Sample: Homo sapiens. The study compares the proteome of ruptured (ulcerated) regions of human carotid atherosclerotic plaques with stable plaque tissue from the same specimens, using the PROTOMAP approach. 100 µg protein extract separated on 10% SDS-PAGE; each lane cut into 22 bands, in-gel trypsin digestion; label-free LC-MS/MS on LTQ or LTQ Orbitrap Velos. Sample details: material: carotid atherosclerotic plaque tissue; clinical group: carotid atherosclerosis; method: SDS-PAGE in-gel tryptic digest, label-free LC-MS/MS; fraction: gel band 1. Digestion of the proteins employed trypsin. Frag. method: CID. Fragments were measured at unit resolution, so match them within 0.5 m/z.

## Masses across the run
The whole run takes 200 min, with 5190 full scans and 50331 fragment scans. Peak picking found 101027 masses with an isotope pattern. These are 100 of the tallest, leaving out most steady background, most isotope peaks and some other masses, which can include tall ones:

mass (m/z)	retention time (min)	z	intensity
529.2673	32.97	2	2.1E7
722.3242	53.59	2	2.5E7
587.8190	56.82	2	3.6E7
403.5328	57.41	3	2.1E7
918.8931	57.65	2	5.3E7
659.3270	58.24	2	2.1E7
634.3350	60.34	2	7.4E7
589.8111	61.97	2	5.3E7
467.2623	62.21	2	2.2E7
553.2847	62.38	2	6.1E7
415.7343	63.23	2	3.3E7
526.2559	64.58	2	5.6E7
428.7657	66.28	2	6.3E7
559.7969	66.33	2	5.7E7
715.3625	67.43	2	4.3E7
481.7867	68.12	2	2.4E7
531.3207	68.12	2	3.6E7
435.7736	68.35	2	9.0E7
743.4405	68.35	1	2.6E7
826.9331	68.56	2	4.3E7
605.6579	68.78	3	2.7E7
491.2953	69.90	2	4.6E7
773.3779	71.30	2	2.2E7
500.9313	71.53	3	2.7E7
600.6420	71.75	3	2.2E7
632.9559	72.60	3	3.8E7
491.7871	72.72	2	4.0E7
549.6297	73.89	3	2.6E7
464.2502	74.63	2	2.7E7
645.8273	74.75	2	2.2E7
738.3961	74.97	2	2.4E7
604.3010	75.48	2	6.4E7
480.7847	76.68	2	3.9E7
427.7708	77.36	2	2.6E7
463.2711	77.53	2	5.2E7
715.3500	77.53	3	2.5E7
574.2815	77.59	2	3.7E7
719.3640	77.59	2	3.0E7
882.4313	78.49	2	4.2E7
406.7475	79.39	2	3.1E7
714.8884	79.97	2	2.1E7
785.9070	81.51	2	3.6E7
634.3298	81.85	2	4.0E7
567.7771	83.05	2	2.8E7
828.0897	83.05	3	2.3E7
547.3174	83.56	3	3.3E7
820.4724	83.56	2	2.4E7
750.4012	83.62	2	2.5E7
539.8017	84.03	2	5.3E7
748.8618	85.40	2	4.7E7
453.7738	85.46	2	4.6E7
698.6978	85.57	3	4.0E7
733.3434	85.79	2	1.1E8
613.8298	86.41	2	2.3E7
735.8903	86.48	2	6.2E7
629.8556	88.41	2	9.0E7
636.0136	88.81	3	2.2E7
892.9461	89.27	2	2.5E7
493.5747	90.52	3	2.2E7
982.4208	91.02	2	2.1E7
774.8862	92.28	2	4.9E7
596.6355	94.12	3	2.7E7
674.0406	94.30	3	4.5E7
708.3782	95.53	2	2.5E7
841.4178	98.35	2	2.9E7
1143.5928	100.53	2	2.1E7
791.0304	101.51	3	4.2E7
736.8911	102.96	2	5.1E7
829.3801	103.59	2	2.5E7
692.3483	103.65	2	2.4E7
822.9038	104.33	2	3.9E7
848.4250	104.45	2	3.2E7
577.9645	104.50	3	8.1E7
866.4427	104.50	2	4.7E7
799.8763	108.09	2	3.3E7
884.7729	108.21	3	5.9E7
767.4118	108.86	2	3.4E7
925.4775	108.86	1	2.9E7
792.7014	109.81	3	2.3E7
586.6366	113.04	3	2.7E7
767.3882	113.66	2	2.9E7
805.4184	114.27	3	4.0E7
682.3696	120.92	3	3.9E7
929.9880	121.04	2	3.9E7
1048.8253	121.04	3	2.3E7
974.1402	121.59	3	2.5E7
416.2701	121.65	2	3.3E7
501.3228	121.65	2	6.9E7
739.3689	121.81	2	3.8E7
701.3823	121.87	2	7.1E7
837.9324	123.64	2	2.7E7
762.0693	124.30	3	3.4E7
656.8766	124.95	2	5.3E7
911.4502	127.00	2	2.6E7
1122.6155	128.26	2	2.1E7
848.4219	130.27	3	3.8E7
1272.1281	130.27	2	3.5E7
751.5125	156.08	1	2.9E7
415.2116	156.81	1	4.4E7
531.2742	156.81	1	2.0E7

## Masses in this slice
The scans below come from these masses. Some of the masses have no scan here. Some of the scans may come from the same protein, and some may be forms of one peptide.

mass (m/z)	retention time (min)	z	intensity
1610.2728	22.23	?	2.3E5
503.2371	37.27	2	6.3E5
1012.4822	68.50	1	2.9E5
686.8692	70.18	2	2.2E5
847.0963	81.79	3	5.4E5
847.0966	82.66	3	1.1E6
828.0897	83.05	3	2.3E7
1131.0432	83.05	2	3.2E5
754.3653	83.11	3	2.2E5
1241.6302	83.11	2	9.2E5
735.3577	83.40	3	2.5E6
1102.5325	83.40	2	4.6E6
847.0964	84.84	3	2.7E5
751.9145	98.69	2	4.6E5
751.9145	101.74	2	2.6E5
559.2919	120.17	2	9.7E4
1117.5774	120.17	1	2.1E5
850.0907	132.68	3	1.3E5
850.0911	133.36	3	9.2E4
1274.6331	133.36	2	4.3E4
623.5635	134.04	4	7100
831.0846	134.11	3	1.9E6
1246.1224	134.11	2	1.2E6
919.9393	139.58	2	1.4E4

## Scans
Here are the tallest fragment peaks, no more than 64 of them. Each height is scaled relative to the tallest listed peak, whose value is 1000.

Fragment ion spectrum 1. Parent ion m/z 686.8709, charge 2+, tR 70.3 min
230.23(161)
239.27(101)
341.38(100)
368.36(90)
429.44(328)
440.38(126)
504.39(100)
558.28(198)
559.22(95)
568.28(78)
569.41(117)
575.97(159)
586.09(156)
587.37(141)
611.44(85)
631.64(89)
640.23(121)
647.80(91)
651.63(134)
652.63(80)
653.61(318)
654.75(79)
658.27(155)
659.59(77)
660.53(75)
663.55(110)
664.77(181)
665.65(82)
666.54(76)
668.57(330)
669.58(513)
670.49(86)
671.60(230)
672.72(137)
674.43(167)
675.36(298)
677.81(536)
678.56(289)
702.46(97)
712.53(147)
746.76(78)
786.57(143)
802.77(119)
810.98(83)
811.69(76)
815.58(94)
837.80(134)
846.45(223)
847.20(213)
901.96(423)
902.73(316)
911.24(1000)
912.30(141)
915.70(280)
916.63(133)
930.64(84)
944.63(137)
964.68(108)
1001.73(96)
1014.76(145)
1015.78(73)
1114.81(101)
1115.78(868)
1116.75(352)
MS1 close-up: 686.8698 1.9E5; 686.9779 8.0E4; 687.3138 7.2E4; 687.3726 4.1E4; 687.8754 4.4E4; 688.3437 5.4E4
Peak annotations: y4 429.44, y6 671.60, y7 786.57, y8 915.70, y9 1014.76, y10 1115.78, b5 587.37, b6 702.46, b7 815.58, b8 944.63, b3-H2O 341.38, b4-H2O 440.38, b5-H2O 569.41, a2 230.23, precursor-H2O(2+) 677.81, y8 13C 916.63, y9 13C 1015.78, y10 13C 1116.75
Best hit: (cam)-TVTVEDLEPGKK, favoured, 65% or something else, outside chance, 35%

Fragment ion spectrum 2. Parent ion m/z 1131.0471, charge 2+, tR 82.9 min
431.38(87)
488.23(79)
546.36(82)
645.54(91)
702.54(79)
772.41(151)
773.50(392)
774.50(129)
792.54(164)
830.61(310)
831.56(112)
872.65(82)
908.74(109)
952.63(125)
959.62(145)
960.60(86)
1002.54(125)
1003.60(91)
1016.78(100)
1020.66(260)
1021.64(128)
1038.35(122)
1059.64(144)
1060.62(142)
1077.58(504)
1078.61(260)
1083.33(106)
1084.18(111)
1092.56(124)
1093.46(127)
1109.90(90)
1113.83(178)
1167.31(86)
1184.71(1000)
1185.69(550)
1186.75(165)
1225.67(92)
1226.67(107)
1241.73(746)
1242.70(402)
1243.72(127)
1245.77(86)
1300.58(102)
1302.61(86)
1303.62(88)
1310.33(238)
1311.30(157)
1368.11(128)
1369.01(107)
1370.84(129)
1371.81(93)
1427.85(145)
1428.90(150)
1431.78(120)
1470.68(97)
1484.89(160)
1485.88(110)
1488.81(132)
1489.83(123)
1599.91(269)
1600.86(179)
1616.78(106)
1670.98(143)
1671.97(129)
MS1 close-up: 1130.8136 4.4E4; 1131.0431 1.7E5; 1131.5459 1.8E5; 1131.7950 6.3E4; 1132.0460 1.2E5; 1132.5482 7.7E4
Peak annotations: y4 431.38, y5 546.36, y7 773.50, y8 872.65, y9 959.62, y11 1184.71, y12 1370.84, y13 1427.85, y14 1484.89, y15 1599.91, y16 1670.98, y19(2+) 1038.35, b10 1077.58, b12 1302.61, b14 1488.81, b15 1616.78, b10-H2O 1059.64, y6 or b6-NH3 645.54, y7 13C 774.50, y9 13C 960.60, b10 13C 1078.61, y11 13C 1185.69, b12 13C 1303.62, y12 13C 1371.81, y13 13C 1428.90, y14 13C 1485.88, b14 13C 1489.83, y15 13C 1600.86, y16 13C 1671.97
Best hit: VSYQLADGGE(cam)PQSVQVDGQAR, uncertain, 60% or VSYQLAD(cam)GGEPQSVQVDGQAR, outside chance, 15% or something else, outside chance, 25%

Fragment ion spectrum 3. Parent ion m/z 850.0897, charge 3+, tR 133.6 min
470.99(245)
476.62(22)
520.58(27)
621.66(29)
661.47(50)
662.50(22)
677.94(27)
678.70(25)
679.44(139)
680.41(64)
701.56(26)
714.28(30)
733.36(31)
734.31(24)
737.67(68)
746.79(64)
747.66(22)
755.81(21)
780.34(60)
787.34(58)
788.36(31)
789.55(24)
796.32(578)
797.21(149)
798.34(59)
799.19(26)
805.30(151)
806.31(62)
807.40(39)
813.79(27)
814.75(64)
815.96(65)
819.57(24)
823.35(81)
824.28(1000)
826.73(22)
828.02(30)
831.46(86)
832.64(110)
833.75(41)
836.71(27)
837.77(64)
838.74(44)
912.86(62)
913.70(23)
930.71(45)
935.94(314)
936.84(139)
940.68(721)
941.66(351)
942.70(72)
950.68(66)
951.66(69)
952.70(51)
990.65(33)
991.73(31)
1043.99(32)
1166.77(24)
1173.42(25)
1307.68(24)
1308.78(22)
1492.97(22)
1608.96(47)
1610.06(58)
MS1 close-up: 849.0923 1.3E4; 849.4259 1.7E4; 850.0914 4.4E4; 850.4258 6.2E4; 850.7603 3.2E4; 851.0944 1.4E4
Peak annotations: y8 940.68, y8(2+) 470.99, y12(2+) 677.94, y17(2+) 935.94, b6 679.44, b12 1307.68, b15 1608.96, b15(2+) 805.30, b15-H2O(2+) 796.32, b6 13C 680.41, y8 13C 941.66, b12 13C 1308.78, b15 13C 1610.06
Best hit: GFEESEPLTGFLTTVPD(cam)GPTQLR, outside chance, 35% or something else, favoured, 65%

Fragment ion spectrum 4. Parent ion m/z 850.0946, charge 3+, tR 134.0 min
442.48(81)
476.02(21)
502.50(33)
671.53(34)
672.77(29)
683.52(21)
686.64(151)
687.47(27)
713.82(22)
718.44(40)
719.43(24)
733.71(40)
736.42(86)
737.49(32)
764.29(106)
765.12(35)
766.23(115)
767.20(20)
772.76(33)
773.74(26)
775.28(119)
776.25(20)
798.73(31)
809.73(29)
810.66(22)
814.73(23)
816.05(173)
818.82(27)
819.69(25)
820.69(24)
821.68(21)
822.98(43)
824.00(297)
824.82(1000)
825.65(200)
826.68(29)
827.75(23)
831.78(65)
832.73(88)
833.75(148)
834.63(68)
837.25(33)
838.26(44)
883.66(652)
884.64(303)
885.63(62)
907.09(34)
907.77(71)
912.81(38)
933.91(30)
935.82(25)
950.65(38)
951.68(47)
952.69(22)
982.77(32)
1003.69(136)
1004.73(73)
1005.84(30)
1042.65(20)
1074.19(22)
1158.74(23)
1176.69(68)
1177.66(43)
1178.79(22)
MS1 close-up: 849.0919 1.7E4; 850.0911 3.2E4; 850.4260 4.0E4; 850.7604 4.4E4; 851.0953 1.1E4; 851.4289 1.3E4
Peak annotations: no assignments
Best hit: no reliable match

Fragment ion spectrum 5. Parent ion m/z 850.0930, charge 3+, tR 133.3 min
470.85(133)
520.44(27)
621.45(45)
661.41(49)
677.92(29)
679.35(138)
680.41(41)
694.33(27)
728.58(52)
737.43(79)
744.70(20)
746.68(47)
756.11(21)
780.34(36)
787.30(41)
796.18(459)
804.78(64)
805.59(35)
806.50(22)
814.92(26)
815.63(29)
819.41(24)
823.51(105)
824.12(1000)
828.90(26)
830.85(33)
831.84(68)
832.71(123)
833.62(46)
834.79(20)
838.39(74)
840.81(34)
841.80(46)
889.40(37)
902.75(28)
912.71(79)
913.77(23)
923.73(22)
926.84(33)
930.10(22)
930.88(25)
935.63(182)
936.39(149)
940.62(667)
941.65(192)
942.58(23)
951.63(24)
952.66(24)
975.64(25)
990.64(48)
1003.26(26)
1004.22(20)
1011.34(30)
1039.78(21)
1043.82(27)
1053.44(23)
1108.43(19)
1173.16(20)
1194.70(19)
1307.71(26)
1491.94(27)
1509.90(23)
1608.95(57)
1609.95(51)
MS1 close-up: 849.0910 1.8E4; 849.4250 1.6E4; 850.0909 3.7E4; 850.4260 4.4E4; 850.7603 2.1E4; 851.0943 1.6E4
Peak annotations: no assignments
Best hit: none found

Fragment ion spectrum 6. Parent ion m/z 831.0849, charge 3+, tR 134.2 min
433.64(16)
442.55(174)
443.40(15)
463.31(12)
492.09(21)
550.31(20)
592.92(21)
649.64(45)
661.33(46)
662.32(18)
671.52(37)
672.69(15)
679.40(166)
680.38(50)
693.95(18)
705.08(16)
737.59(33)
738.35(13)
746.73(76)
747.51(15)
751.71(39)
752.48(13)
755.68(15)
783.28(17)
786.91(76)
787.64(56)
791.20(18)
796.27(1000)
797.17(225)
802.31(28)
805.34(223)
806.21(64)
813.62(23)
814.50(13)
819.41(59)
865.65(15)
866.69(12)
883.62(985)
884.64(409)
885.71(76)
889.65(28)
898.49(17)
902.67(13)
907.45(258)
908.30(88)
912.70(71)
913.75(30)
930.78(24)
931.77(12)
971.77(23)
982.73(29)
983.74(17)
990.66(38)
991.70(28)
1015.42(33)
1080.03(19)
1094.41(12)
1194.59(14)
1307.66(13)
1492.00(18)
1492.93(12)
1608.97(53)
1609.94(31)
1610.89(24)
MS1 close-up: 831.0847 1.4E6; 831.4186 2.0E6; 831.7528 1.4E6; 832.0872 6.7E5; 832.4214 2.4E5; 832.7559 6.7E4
Peak annotations: y6 671.52, y8 883.62, y8(2+) 442.55, y9 982.73, y9(2+) 492.09, y11(2+) 592.92, y12(2+) 649.64, y14(2+) 751.71, y15(2+) 802.31, y17(2+) 907.45, y18(2+) 971.77, y19(2+) 1015.42, b6 679.40, b8 889.65, b9 990.66, b15 1608.97, b15(2+) 805.34, b6-H2O 661.33, b14-H2O(2+) 746.73, b15-H2O(2+) 796.27, b18-H2O(2+) 930.78, b6-H2O 13C 662.32, y6 13C 672.69, b6 13C 680.38, y8 13C 884.64, y9 13C 983.74, b9 13C 991.70, b15 13C 1609.94
Best hit: GFEESEPLTGFLTTVPDGPTQLR, secure, 99%

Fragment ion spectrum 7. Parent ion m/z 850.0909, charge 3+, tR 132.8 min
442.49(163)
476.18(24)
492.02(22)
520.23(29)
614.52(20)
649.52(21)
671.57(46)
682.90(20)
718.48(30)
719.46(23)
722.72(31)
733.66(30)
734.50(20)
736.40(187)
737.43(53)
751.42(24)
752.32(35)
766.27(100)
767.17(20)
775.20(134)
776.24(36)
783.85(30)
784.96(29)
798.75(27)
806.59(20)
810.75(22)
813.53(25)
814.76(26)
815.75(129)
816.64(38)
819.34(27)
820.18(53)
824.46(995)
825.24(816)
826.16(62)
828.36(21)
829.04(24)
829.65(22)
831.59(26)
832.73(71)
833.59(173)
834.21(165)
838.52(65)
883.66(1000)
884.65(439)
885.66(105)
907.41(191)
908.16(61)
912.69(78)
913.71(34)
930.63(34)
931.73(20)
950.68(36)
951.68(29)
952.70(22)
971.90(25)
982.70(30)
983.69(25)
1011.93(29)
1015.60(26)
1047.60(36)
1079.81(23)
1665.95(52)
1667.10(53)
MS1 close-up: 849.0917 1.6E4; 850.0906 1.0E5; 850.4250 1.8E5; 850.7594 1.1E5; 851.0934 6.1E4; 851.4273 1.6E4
Peak annotations: y5 614.52, y6 671.57, y8 883.66, y8(2+) 442.49, y9 982.70, y9(2+) 492.02, y12(2+) 649.52, y17(2+) 907.41, y18(2+) 971.90, y20(2+) 1079.81, b4 520.23, b6 736.40, b9 1047.60, b13(2+) 733.66, b15 1665.95, b6-H2O 718.48, b14-H2O(2+) 775.20, b15-H2O(2+) 824.46, b17-H2O(2+) 930.63, b15(2+) or b7 833.59, b6 13C 737.43, y8 13C 884.65, b15 13C 1667.10
Best hit: (cam)-GFEESEPLTGFLTTVPDGPTQLR, uncertain, 40% or GFE(cam)ESEPLTGFLTTVPDGPTQLR, outside chance, 20% or GFEE(cam)SEPLTGFLTTVPDGPTQLR, outside chance, 10% or something else, outside chance, 30%

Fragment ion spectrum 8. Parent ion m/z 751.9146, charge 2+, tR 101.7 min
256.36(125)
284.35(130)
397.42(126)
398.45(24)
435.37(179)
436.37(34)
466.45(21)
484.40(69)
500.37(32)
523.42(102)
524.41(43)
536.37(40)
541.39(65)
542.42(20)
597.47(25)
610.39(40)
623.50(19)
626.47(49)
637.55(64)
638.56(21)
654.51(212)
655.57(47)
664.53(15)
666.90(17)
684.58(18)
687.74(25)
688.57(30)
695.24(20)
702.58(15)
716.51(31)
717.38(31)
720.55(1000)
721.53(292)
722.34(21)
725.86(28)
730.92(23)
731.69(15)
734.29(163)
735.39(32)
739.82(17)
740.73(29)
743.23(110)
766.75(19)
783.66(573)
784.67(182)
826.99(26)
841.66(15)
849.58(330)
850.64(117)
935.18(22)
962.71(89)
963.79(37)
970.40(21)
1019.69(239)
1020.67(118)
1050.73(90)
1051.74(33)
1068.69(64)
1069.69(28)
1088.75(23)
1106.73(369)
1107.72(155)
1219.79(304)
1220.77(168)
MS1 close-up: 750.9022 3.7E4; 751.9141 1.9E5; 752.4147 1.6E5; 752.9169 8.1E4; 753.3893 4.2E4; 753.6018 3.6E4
Peak annotations: y3 435.37, y4 536.37, y5 623.50, y6 720.55, y7 849.58, y8 962.71, y9 1019.69, y10 1106.73, y11 1219.79, y11(2+) 610.39, b2 284.35, b3 397.42, b4 484.40, b5 541.39, b6 654.51, b7 783.66, b10 1068.69, y6-H2O 702.58, y10-H2O 1088.75, b4-H2O 466.45, b5-H2O 523.42, b6-NH3 637.55, b10-H2O 1050.73, a2 256.36, precursor-H2O(2+) 743.23, b3 13C 398.45, y3 13C 436.37, b5 13C 542.42, b6-NH3 13C 638.56, b6 13C 655.57, y6 13C 721.53, b7 13C 784.67, y7 13C 850.64, y8 13C 963.79, y9 13C 1020.67, b10 13C 1069.69, y10 13C 1107.72, y11 13C 1220.77
Best hit: (cam)-ILISGLEPSTPYR, favoured, 70% or something else, outside chance, 30%

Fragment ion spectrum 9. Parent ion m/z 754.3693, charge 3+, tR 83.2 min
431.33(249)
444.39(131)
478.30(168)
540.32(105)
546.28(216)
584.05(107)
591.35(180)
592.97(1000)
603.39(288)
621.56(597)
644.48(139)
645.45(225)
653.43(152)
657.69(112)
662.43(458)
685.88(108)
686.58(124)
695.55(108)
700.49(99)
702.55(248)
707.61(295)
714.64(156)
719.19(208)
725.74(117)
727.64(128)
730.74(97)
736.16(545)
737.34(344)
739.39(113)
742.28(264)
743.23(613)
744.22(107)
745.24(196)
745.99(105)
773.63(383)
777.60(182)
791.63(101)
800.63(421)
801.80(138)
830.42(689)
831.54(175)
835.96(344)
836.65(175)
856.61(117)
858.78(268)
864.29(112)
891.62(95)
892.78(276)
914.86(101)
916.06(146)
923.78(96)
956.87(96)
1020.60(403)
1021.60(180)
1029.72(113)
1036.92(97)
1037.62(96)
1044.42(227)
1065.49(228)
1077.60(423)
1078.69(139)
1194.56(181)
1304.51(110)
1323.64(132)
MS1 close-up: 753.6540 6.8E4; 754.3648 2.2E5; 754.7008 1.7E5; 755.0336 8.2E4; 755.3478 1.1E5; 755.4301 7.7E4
Peak annotations: y4 431.33, y5 546.28, y6 645.45, y7 773.63, y11(2+) 592.97, y12(2+) 685.88, y13(2+) 714.64, y14(2+) 743.23, y15(2+) 800.63, y16(2+) 835.96, y17(2+) 892.78, y18(2+) 956.87, b4 478.30, b5 591.35, b6 662.43, b7 777.60, b9 891.62, b10 1077.60, b13(2+) 695.55, b14(2+) 745.24, b16(2+) 858.78, b17(2+) 916.06, b6-H2O 644.48, b14-H2O(2+) 736.16, b10 13C 1078.69
Best hit: VSYQLADGGE(cam)PQSVQVDGQAR, uncertain, 45% or VSYQLAD(cam)GGEPQSVQVDGQAR, outside chance, 10% or VSYQLADGGEPQSVQVD(cam)GQAR, outside chance, 10% or something else, outside chance, 35%

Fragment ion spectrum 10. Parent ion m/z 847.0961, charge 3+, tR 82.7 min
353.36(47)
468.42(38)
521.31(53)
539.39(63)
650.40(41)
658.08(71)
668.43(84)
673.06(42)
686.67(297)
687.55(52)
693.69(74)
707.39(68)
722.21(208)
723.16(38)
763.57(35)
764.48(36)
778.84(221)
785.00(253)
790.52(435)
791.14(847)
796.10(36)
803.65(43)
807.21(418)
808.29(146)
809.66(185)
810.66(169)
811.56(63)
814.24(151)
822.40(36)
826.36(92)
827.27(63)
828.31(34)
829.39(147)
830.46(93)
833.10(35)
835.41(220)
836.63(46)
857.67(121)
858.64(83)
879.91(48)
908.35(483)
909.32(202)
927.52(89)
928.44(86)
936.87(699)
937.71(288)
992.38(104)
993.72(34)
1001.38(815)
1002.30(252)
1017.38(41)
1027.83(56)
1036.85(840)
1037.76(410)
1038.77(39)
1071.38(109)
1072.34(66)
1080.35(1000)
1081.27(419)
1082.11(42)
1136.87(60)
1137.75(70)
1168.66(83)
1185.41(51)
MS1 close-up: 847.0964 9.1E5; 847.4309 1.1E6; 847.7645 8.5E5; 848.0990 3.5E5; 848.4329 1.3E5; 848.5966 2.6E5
Peak annotations: y12(2+) 686.67, y13(2+) 722.21, y14(2+) 778.84, y15(2+) 807.21, y16(2+) 857.67, y17(2+) 908.35, y18(2+) 936.87, y19(2+) 1001.38, y20(2+) 1036.85, y21(2+) 1080.35, y23(3+) 790.52, y24(3+) 809.66, b5 468.42, b6 539.39, b7 668.43, b9 826.36, b10 927.52, b13 1168.66, b6-H2O 521.31, b7-H2O 650.40, b8-H2O 707.39, b9 13C 827.27
Best hit: LGPLSAEGTTGLAPAGQTSEE(cam)SRPR, outside chance, 35% or LGPLSAEGTTGLAPAGQTSE(cam)ESRPR, outside chance, 35% or something else, outside chance, 30%

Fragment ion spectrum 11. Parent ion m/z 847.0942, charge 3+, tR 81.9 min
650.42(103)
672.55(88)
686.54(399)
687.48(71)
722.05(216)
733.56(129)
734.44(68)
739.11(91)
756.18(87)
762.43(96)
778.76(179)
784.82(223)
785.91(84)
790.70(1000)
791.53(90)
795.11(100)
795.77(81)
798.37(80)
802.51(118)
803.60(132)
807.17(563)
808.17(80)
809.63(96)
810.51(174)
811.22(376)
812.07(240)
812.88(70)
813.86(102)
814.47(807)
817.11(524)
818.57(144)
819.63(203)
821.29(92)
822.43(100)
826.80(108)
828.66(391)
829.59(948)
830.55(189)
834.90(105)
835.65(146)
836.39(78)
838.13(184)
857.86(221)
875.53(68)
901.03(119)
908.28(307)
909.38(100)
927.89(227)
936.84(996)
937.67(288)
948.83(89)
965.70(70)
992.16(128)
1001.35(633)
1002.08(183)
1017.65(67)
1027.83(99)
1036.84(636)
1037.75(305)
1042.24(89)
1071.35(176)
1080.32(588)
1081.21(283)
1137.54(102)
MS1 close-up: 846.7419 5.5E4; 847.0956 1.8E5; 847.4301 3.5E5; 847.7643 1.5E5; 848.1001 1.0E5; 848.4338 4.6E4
Peak annotations: y12(2+) 686.54, y13(2+) 722.05, y15(2+) 807.17, y17(2+) 908.28, y18(2+) 936.84, y19(2+) 1001.35, y20(2+) 1036.84, y21(2+) 1080.32, y23(3+) 790.70
Best hit: LGPLSAEGTTGLAPAGQTSE(cam)ESRPR, outside chance, 20% or LGPLSAEGTTGLAPAGQTSEE(cam)SRPR, outside chance, 20% or something else, uncertain, 60%

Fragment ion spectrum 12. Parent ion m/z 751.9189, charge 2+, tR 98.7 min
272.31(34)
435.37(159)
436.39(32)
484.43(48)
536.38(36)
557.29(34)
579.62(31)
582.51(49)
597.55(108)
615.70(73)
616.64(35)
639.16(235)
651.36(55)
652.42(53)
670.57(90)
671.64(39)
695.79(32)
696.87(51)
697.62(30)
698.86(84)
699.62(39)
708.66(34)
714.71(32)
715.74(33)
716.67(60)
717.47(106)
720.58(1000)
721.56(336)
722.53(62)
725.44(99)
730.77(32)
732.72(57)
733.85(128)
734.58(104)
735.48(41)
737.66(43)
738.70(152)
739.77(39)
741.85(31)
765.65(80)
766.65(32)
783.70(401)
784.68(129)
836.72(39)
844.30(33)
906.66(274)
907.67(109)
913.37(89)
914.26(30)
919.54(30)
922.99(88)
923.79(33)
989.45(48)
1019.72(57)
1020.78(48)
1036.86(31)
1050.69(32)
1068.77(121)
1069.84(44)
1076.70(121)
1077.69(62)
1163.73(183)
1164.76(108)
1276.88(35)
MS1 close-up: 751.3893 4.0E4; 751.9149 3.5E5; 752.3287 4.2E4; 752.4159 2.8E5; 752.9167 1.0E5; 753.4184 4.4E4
Peak annotations: y3 435.37, y4 536.38, y6 720.58, y7 906.66, y8 1019.72, y9 1076.70, y10 1163.73, y10(2+) 582.51, y11 1276.88, y11(2+) 639.16, b5 484.43, b6 597.55, b7 783.70, b10 1068.77, b6-H2O 579.62, b7-H2O 765.65, b10-H2O 1050.69, y3 13C 436.39, y6 13C 721.56, b7-H2O 13C 766.65, b7 13C 784.68, y7 13C 907.67, b10 13C 1069.84, y9 13C 1077.69, y10 13C 1164.76
Best hit: ILISGLE(cam)PSTPYR, probable, 90%

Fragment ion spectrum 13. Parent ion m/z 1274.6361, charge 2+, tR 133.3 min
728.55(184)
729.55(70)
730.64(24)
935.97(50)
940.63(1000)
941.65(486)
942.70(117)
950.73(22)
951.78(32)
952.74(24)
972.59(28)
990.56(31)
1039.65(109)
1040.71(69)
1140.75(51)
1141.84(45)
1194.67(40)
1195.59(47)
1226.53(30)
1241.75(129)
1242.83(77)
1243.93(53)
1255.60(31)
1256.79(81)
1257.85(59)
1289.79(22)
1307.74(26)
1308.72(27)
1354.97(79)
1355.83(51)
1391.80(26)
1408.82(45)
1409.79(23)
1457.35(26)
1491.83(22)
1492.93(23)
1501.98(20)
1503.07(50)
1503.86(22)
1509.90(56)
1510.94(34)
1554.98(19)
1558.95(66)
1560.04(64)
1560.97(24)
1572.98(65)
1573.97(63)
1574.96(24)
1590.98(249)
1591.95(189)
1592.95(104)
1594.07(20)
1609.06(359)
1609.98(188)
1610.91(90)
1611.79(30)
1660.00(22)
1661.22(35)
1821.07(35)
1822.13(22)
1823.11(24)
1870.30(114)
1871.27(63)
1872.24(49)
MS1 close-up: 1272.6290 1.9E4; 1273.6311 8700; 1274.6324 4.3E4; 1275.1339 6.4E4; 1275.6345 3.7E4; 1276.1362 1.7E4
Peak annotations: no assignments
Best hit: unknown

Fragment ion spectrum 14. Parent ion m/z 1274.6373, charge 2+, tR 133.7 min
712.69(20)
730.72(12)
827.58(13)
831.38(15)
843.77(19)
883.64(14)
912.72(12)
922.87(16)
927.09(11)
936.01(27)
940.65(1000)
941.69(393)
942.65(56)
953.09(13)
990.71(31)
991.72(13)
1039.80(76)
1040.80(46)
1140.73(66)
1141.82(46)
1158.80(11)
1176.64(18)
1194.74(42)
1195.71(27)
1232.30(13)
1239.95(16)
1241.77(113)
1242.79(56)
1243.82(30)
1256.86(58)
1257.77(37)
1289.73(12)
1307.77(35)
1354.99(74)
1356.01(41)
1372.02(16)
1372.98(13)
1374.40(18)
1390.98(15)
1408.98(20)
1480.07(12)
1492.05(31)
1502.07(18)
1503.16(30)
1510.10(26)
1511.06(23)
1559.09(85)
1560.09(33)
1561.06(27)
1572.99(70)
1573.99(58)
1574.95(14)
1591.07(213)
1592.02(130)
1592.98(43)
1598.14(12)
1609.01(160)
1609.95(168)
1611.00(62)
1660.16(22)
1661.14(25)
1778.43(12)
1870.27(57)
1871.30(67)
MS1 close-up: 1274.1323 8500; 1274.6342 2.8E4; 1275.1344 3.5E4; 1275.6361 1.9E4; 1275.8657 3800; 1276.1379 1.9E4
Peak annotations: y8 940.65, y9 1039.80, y10 1140.73, y11 1241.77, y12 1354.99, y14 1559.09, y15 1660.16, y17 1870.27, b9 990.71, b11 1194.74, b12 1307.77, b14 1510.10, b15 1609.01, b14-H2O 1492.05, b15-H2O 1591.07, y8 13C 941.69, b9 13C 991.72, y9 13C 1040.80, y10 13C 1141.82, b11 13C 1195.71, y11 13C 1242.79, y12 13C 1356.01, b14 13C 1511.06, y14 13C 1560.09, b15-H2O 13C 1592.02, b15 13C 1609.95, y15 13C 1661.14, y17 13C 1871.30
Best hit: GFEESEPLTGFLTTVPD(cam)GPTQLR, outside chance, 35% or something else, favoured, 65%

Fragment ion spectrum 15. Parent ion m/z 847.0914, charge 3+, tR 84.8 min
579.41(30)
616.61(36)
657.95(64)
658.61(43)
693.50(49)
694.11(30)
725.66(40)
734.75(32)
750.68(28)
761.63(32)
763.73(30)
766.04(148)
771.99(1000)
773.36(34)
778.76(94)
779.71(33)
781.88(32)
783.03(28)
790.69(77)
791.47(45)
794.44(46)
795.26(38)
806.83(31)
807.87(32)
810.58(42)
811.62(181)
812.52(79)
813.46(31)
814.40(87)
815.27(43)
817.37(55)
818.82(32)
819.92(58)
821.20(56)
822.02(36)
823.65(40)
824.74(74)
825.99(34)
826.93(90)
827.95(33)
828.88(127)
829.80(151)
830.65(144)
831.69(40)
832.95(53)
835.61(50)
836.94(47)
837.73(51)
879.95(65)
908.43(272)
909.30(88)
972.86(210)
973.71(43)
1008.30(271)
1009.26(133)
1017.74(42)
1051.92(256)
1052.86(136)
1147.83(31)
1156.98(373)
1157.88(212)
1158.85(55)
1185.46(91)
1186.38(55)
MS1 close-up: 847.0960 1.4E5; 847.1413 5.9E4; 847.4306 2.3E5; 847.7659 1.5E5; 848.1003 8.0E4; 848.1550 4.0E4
Peak annotations: y6 773.36, y15(2+) 778.76, y16(2+) 828.88, y18(2+) 908.43, y19(2+) 972.86, y20(2+) 1008.30, y21(2+) 1051.92, y23(2+) 1156.98, y24(2+) 1185.46
Best hit: (cam)-LGPLSAEGTTGLAPAGQTSEESRPR, outside chance, 35% or something else, favoured, 65%

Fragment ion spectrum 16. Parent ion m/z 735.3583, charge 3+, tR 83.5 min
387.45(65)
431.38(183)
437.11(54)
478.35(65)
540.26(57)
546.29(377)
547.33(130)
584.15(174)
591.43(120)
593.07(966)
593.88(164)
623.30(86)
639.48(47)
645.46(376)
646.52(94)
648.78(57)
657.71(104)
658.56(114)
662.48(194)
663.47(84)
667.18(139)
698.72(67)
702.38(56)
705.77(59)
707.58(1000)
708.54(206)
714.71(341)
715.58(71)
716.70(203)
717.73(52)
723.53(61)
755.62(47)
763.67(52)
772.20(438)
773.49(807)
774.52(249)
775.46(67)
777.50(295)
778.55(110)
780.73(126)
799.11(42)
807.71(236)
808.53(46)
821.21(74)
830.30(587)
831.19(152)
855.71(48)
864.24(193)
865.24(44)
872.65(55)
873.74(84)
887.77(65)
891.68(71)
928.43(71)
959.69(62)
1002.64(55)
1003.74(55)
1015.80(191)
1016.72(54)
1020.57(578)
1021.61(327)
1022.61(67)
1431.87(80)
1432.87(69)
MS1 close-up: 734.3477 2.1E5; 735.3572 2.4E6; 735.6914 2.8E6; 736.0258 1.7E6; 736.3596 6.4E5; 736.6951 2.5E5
Peak annotations: y4 431.38, y5 546.29, y6 645.46, y7 773.49, y7(2+) 387.45, y8 872.65, y9 959.69, y11(2+) 593.07, y12(2+) 657.71, y14(2+) 714.71, y15(2+) 772.20, y16(2+) 807.71, y17(2+) 864.24, b4 478.35, b5 591.43, b6 662.48, b7 777.50, b10 1020.57, b12(2+) 623.30, b13(2+) 667.18, b14 1431.87, b14(2+) 716.70, b15(2+) 780.73, b16(2+) 830.30, b17(2+) 887.77, b20(2+) 1015.80, y11-H2O(2+) 584.15, b10-H2O 1002.64, b14-H2O(2+) 707.58, y5 13C 547.33, y6 13C 646.52, b6 13C 663.47, y7 13C 774.52, b7 13C 778.55, b10 13C 1021.61, b14 13C 1432.87
Best hit: VSYQLADGGEPQSVQVDGQAR, secure, 99%

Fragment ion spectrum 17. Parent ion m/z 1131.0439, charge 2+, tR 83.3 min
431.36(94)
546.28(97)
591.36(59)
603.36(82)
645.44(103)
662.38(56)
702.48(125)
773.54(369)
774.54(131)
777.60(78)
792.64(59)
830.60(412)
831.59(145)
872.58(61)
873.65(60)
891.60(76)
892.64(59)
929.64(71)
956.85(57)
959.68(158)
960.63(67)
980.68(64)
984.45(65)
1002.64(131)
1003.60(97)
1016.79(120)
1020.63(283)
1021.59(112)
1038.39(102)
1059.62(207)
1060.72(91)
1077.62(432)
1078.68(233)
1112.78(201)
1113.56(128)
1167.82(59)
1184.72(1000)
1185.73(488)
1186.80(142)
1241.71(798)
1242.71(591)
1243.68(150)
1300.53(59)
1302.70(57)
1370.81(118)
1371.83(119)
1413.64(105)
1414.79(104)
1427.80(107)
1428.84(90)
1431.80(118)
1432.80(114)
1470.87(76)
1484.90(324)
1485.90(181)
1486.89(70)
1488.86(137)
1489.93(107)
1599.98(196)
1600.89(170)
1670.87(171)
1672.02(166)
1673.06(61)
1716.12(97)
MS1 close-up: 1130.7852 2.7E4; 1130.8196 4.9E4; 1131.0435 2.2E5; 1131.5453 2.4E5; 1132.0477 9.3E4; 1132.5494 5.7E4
Against scan 16, this peptide measures about 57.02 Da heavier. Recurring here: scan 16's b5, b6, b7, y4, y5, y7, y8 and y9. Moved by the same mass: that scan's b10 to 1077.62, b14 to 1488.86.
Peak annotations: y4 431.36, y5 546.28, y7 773.54, y8 872.58, y9 959.68, y11 1184.72, y12 1370.81, y13 1427.80, y14 1484.90, y15 1599.98, y16 1670.87, y18(2+) 956.85, y19(2+) 1038.39, b5 591.36, b6 662.38, b7 777.60, b9 891.60, b10 1077.62, b12 1302.70, b14 1488.86, y11-NH3 1167.82, b10-H2O 1059.62, b13-H2O 1371.83, b14-H2O 1470.87, y6 or b6-NH3 645.44, y7 13C 774.54, y9 13C 960.63, b10-H2O 13C 1060.72, b10 13C 1078.68, y11 13C 1185.73, y13 13C 1428.84, y14 13C 1485.90, b14 13C 1489.93, y15 13C 1600.89, y16 13C 1672.02
Best hit: VSYQLADGGE(cam)PQSVQVDGQAR, favoured, 70% or something else, outside chance, 30%

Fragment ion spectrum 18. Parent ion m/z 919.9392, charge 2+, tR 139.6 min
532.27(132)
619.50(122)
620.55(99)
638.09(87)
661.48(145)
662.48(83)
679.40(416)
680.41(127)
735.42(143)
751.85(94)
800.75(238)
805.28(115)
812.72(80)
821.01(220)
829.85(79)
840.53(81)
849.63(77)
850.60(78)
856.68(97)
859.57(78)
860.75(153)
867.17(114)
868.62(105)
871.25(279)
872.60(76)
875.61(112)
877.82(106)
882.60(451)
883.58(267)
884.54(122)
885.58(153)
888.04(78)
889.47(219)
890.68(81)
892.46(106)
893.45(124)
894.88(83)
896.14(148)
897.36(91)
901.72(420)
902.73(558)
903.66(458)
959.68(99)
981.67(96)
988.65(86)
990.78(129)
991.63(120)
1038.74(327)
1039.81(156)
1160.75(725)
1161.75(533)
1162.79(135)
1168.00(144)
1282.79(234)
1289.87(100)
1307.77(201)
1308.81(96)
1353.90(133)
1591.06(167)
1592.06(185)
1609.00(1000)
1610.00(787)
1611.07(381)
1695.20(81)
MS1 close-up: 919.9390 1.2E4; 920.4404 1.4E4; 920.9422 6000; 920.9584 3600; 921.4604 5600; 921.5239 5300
Relative to scan 6, the neutral mass is about 652.37 Da lighter. Shared peaks include scan 6's b6, b8 and b15.
Peak annotations: y8 849.63, y11 1160.75, y12 1289.87, b6 679.40, b8 889.47, b12 1307.77, b15 1609.00, b8-NH3 872.60, b5-H2O or y5 532.27, b6 13C 680.41, y11 13C 1161.75, b12 13C 1308.81, b15 13C 1610.00
Best hit: GFEESEPLTGFLTTVPD, uncertain, 60% or something else, uncertain, 40%

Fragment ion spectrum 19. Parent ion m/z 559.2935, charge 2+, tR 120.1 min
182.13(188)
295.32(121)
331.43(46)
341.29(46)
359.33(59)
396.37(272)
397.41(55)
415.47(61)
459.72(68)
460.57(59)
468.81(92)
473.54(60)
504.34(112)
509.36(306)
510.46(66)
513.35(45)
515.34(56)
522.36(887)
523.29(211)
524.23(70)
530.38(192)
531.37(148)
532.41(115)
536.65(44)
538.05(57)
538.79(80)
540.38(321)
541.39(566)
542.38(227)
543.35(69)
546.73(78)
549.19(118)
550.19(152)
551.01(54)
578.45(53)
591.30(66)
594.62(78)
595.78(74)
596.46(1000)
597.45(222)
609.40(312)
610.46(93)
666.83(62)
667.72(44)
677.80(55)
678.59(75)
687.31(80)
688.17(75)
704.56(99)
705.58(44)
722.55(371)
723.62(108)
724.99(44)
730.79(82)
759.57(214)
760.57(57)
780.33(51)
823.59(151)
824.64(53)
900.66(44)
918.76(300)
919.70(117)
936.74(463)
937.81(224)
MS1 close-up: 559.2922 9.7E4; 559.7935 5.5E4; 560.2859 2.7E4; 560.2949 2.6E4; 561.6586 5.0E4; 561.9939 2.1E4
Peak annotations: y1 182.13, y2 295.32, y3 396.37, y4 509.36, y5 596.46, y6 759.57, b4 359.33, b5 522.36, b6 609.40, b7 722.55, b8 823.59, b9 936.74, y5-H2O 578.45, b4-H2O 341.29, b5-H2O 504.34, b7-H2O 704.56, a4 331.43, y3 13C 397.41, y4 13C 510.46, b5 13C 523.29, y5 13C 597.45, b6 13C 610.46, b7-H2O 13C 705.58, b7 13C 723.62, y6 13C 760.57, b8 13C 824.64, b9 13C 937.81
Best hit: SGTLYSLTLY, secure, 99%

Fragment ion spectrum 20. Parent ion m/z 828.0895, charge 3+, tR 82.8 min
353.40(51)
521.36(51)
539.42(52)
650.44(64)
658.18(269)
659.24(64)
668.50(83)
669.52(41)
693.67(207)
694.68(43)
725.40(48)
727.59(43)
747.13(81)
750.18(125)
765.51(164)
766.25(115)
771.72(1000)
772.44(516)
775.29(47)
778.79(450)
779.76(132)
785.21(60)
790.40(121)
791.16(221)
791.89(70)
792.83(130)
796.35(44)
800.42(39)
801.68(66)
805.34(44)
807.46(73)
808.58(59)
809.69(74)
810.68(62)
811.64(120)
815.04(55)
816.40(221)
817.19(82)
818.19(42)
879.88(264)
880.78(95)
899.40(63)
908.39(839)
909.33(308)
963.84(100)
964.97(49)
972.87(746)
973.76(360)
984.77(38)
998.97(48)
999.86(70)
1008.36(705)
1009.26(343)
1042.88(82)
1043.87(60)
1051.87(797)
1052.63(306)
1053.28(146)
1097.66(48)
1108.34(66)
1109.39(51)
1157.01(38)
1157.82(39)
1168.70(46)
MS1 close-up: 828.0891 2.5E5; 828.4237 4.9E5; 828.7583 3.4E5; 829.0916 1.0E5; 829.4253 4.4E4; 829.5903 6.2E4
Peak annotations: y12(2+) 658.18, y13(2+) 693.67, y14(2+) 750.18, y15(2+) 778.79, y17(2+) 879.88, y18(2+) 908.39, y19(2+) 972.87, y20(2+) 1008.36, y21(2+) 1051.87, y22(2+) 1108.34, y23(3+) 771.72, y24(3+) 790.40, b6 539.42, b7 668.50, b8 725.40, b12 1097.66, b13 1168.70, b6-H2O 521.36, b7-H2O 650.44, b7 13C 669.52
Best hit: LGPLSAEGTTGLAPAGQTSEESRPR, probable, 90%

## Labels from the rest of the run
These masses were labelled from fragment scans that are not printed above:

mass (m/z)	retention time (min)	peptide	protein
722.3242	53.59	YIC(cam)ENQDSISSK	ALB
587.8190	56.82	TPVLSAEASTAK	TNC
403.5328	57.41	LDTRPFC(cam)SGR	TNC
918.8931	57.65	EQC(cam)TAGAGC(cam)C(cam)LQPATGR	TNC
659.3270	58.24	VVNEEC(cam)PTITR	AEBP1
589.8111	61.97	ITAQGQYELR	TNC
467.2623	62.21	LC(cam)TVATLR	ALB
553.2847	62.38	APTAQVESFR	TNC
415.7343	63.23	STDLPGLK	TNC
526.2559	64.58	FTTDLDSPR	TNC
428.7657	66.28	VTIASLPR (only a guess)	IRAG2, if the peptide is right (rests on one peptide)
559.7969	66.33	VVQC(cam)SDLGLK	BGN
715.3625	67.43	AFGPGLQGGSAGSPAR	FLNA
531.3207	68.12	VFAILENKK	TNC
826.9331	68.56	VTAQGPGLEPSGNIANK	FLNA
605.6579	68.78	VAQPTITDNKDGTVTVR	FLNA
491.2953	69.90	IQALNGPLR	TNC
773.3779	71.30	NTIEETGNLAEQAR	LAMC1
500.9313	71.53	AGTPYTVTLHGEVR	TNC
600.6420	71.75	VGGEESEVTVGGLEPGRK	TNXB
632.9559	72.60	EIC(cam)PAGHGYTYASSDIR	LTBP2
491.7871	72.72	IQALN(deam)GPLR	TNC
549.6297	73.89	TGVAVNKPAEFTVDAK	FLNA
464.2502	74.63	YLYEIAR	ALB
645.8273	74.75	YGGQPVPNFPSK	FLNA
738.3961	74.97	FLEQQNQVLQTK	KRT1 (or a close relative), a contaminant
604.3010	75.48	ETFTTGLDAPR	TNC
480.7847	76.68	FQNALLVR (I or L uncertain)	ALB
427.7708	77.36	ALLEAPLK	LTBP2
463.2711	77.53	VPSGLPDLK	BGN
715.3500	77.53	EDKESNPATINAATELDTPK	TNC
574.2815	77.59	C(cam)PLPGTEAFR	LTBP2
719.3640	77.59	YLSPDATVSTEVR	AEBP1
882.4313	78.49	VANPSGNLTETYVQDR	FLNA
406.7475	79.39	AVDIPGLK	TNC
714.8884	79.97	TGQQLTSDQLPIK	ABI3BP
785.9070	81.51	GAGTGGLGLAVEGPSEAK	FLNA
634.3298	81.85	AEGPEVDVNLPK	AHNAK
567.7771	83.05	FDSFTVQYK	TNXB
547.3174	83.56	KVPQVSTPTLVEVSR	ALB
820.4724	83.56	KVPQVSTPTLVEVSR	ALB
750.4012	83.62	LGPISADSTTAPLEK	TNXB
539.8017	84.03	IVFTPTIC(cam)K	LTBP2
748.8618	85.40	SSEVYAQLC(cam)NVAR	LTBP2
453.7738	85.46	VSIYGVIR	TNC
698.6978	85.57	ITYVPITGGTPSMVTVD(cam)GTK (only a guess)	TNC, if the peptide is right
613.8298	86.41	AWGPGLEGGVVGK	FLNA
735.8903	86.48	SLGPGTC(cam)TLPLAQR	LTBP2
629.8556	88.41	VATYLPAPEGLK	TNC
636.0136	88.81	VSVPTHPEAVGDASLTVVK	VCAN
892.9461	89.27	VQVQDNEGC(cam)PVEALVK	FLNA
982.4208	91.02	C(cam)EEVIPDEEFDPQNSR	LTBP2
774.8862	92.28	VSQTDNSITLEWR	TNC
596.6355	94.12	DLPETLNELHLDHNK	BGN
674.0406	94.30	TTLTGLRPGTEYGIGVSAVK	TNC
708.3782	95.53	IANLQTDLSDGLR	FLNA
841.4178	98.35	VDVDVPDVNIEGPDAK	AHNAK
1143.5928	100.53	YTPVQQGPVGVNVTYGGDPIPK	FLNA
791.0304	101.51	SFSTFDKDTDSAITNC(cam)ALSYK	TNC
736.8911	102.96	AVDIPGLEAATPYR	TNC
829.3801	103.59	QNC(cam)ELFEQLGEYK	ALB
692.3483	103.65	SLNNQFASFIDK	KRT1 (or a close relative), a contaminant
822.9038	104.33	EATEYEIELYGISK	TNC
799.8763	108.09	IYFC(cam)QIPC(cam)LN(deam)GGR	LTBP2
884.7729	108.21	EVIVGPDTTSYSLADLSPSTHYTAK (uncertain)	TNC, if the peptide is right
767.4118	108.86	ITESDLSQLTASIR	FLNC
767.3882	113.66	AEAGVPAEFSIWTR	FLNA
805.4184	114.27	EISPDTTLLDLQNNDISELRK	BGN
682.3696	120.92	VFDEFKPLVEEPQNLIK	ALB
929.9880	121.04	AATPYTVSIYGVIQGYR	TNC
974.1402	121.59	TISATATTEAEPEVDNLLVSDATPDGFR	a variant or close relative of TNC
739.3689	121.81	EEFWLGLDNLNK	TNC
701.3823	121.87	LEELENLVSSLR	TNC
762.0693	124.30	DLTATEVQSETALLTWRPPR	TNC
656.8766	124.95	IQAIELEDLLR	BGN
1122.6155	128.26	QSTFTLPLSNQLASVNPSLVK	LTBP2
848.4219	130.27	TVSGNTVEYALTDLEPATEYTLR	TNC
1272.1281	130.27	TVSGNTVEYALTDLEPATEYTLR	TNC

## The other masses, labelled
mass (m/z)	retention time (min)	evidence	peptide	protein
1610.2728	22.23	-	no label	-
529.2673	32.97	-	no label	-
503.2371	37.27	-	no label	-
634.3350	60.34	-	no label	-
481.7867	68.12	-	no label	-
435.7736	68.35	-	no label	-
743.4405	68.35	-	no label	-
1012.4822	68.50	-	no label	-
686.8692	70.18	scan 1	(cam)-TVTVEDLEPGKK (uncertain)	TNXB, if the peptide is right
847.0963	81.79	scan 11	LGPLSAEGTTGLAPAGQTSE(cam)ESRPR (only a guess)	TNXB (or a close relative), if the peptide is right
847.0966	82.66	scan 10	LGPLSAEGTTGLAPAGQTSEE(cam)SRPR (only a guess)	TNXB (or a close relative), if the peptide is right
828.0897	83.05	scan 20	LGPLSAEGTTGLAPAGQTSEESRPR	TNXB (or a close relative)
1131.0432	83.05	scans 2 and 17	VSYQLADGGE(cam)PQSVQVDGQAR (uncertain)	TNXB, if the peptide is right
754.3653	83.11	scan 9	VSYQLADGGE(cam)PQSVQVDGQAR (only a guess)	TNXB, if the peptide is right
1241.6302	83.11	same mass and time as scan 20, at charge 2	LGPLSAEGTTGLAPAGQTSEESRPR	TNXB (or a close relative)
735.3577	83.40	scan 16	VSYQLADGGEPQSVQVDGQAR	TNXB
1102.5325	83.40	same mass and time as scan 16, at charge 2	VSYQLADGGEPQSVQVDGQAR	TNXB
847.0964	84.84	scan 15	(cam)-LGPLSAEGTTGLAPAGQTSEESRPR (only a guess)	TNXB (or a close relative), if the peptide is right
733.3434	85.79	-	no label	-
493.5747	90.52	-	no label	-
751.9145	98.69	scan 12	ILISGLE(cam)PSTPYR	TNXB (or a close relative)
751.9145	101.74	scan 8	(cam)-ILISGLEPSTPYR (uncertain)	TNXB (or a close relative), if the peptide is right
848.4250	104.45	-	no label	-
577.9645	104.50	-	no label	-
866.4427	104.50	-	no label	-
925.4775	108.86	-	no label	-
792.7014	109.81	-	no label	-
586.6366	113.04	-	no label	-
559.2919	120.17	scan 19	SGTLYSLTLY	TNXB (or a close relative)
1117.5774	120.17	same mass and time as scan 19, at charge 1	SGTLYSLTLY	TNXB (or a close relative)
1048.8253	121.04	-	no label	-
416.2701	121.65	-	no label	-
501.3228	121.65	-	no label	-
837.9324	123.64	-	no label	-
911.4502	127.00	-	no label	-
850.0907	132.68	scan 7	(cam)-GFEESEPLTGFLTTVPDGPTQLR (only a guess)	TNXB, if the peptide is right
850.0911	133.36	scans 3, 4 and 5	GFEESEPLTGFLTTVPD(cam)GPTQLR (only a guess)	TNXB, if the peptide is right
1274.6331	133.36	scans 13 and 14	GFEESEPLTGFLTTVPD(cam)GPTQLR (only a guess)	TNXB, if the peptide is right
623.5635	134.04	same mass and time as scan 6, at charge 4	GFEESEPLTGFLTTVPDGPTQLR	TNXB
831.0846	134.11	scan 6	GFEESEPLTGFLTTVPDGPTQLR	TNXB
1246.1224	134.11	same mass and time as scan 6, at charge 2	GFEESEPLTGFLTTVPDGPTQLR	TNXB
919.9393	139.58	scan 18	GFEESEPLTGFLTTVPD (uncertain)	TNXB, if the peptide is right
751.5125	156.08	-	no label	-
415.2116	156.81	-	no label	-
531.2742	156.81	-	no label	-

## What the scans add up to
- Scans 6, 12, 16, 19 and 20: 5 peptides of Tenascin-X (TNXB, P22105). These scans cover residues 3609-3621, 3633-3657, 3725-3734, 3788-3808 and 3830-3852 of its 4244 residues. 3 of the peptides could also come from a close relative. Scans 1, 2, 3, 7, 8, 9, 10, 11, 14, 15, 17 and 18 may belong here too.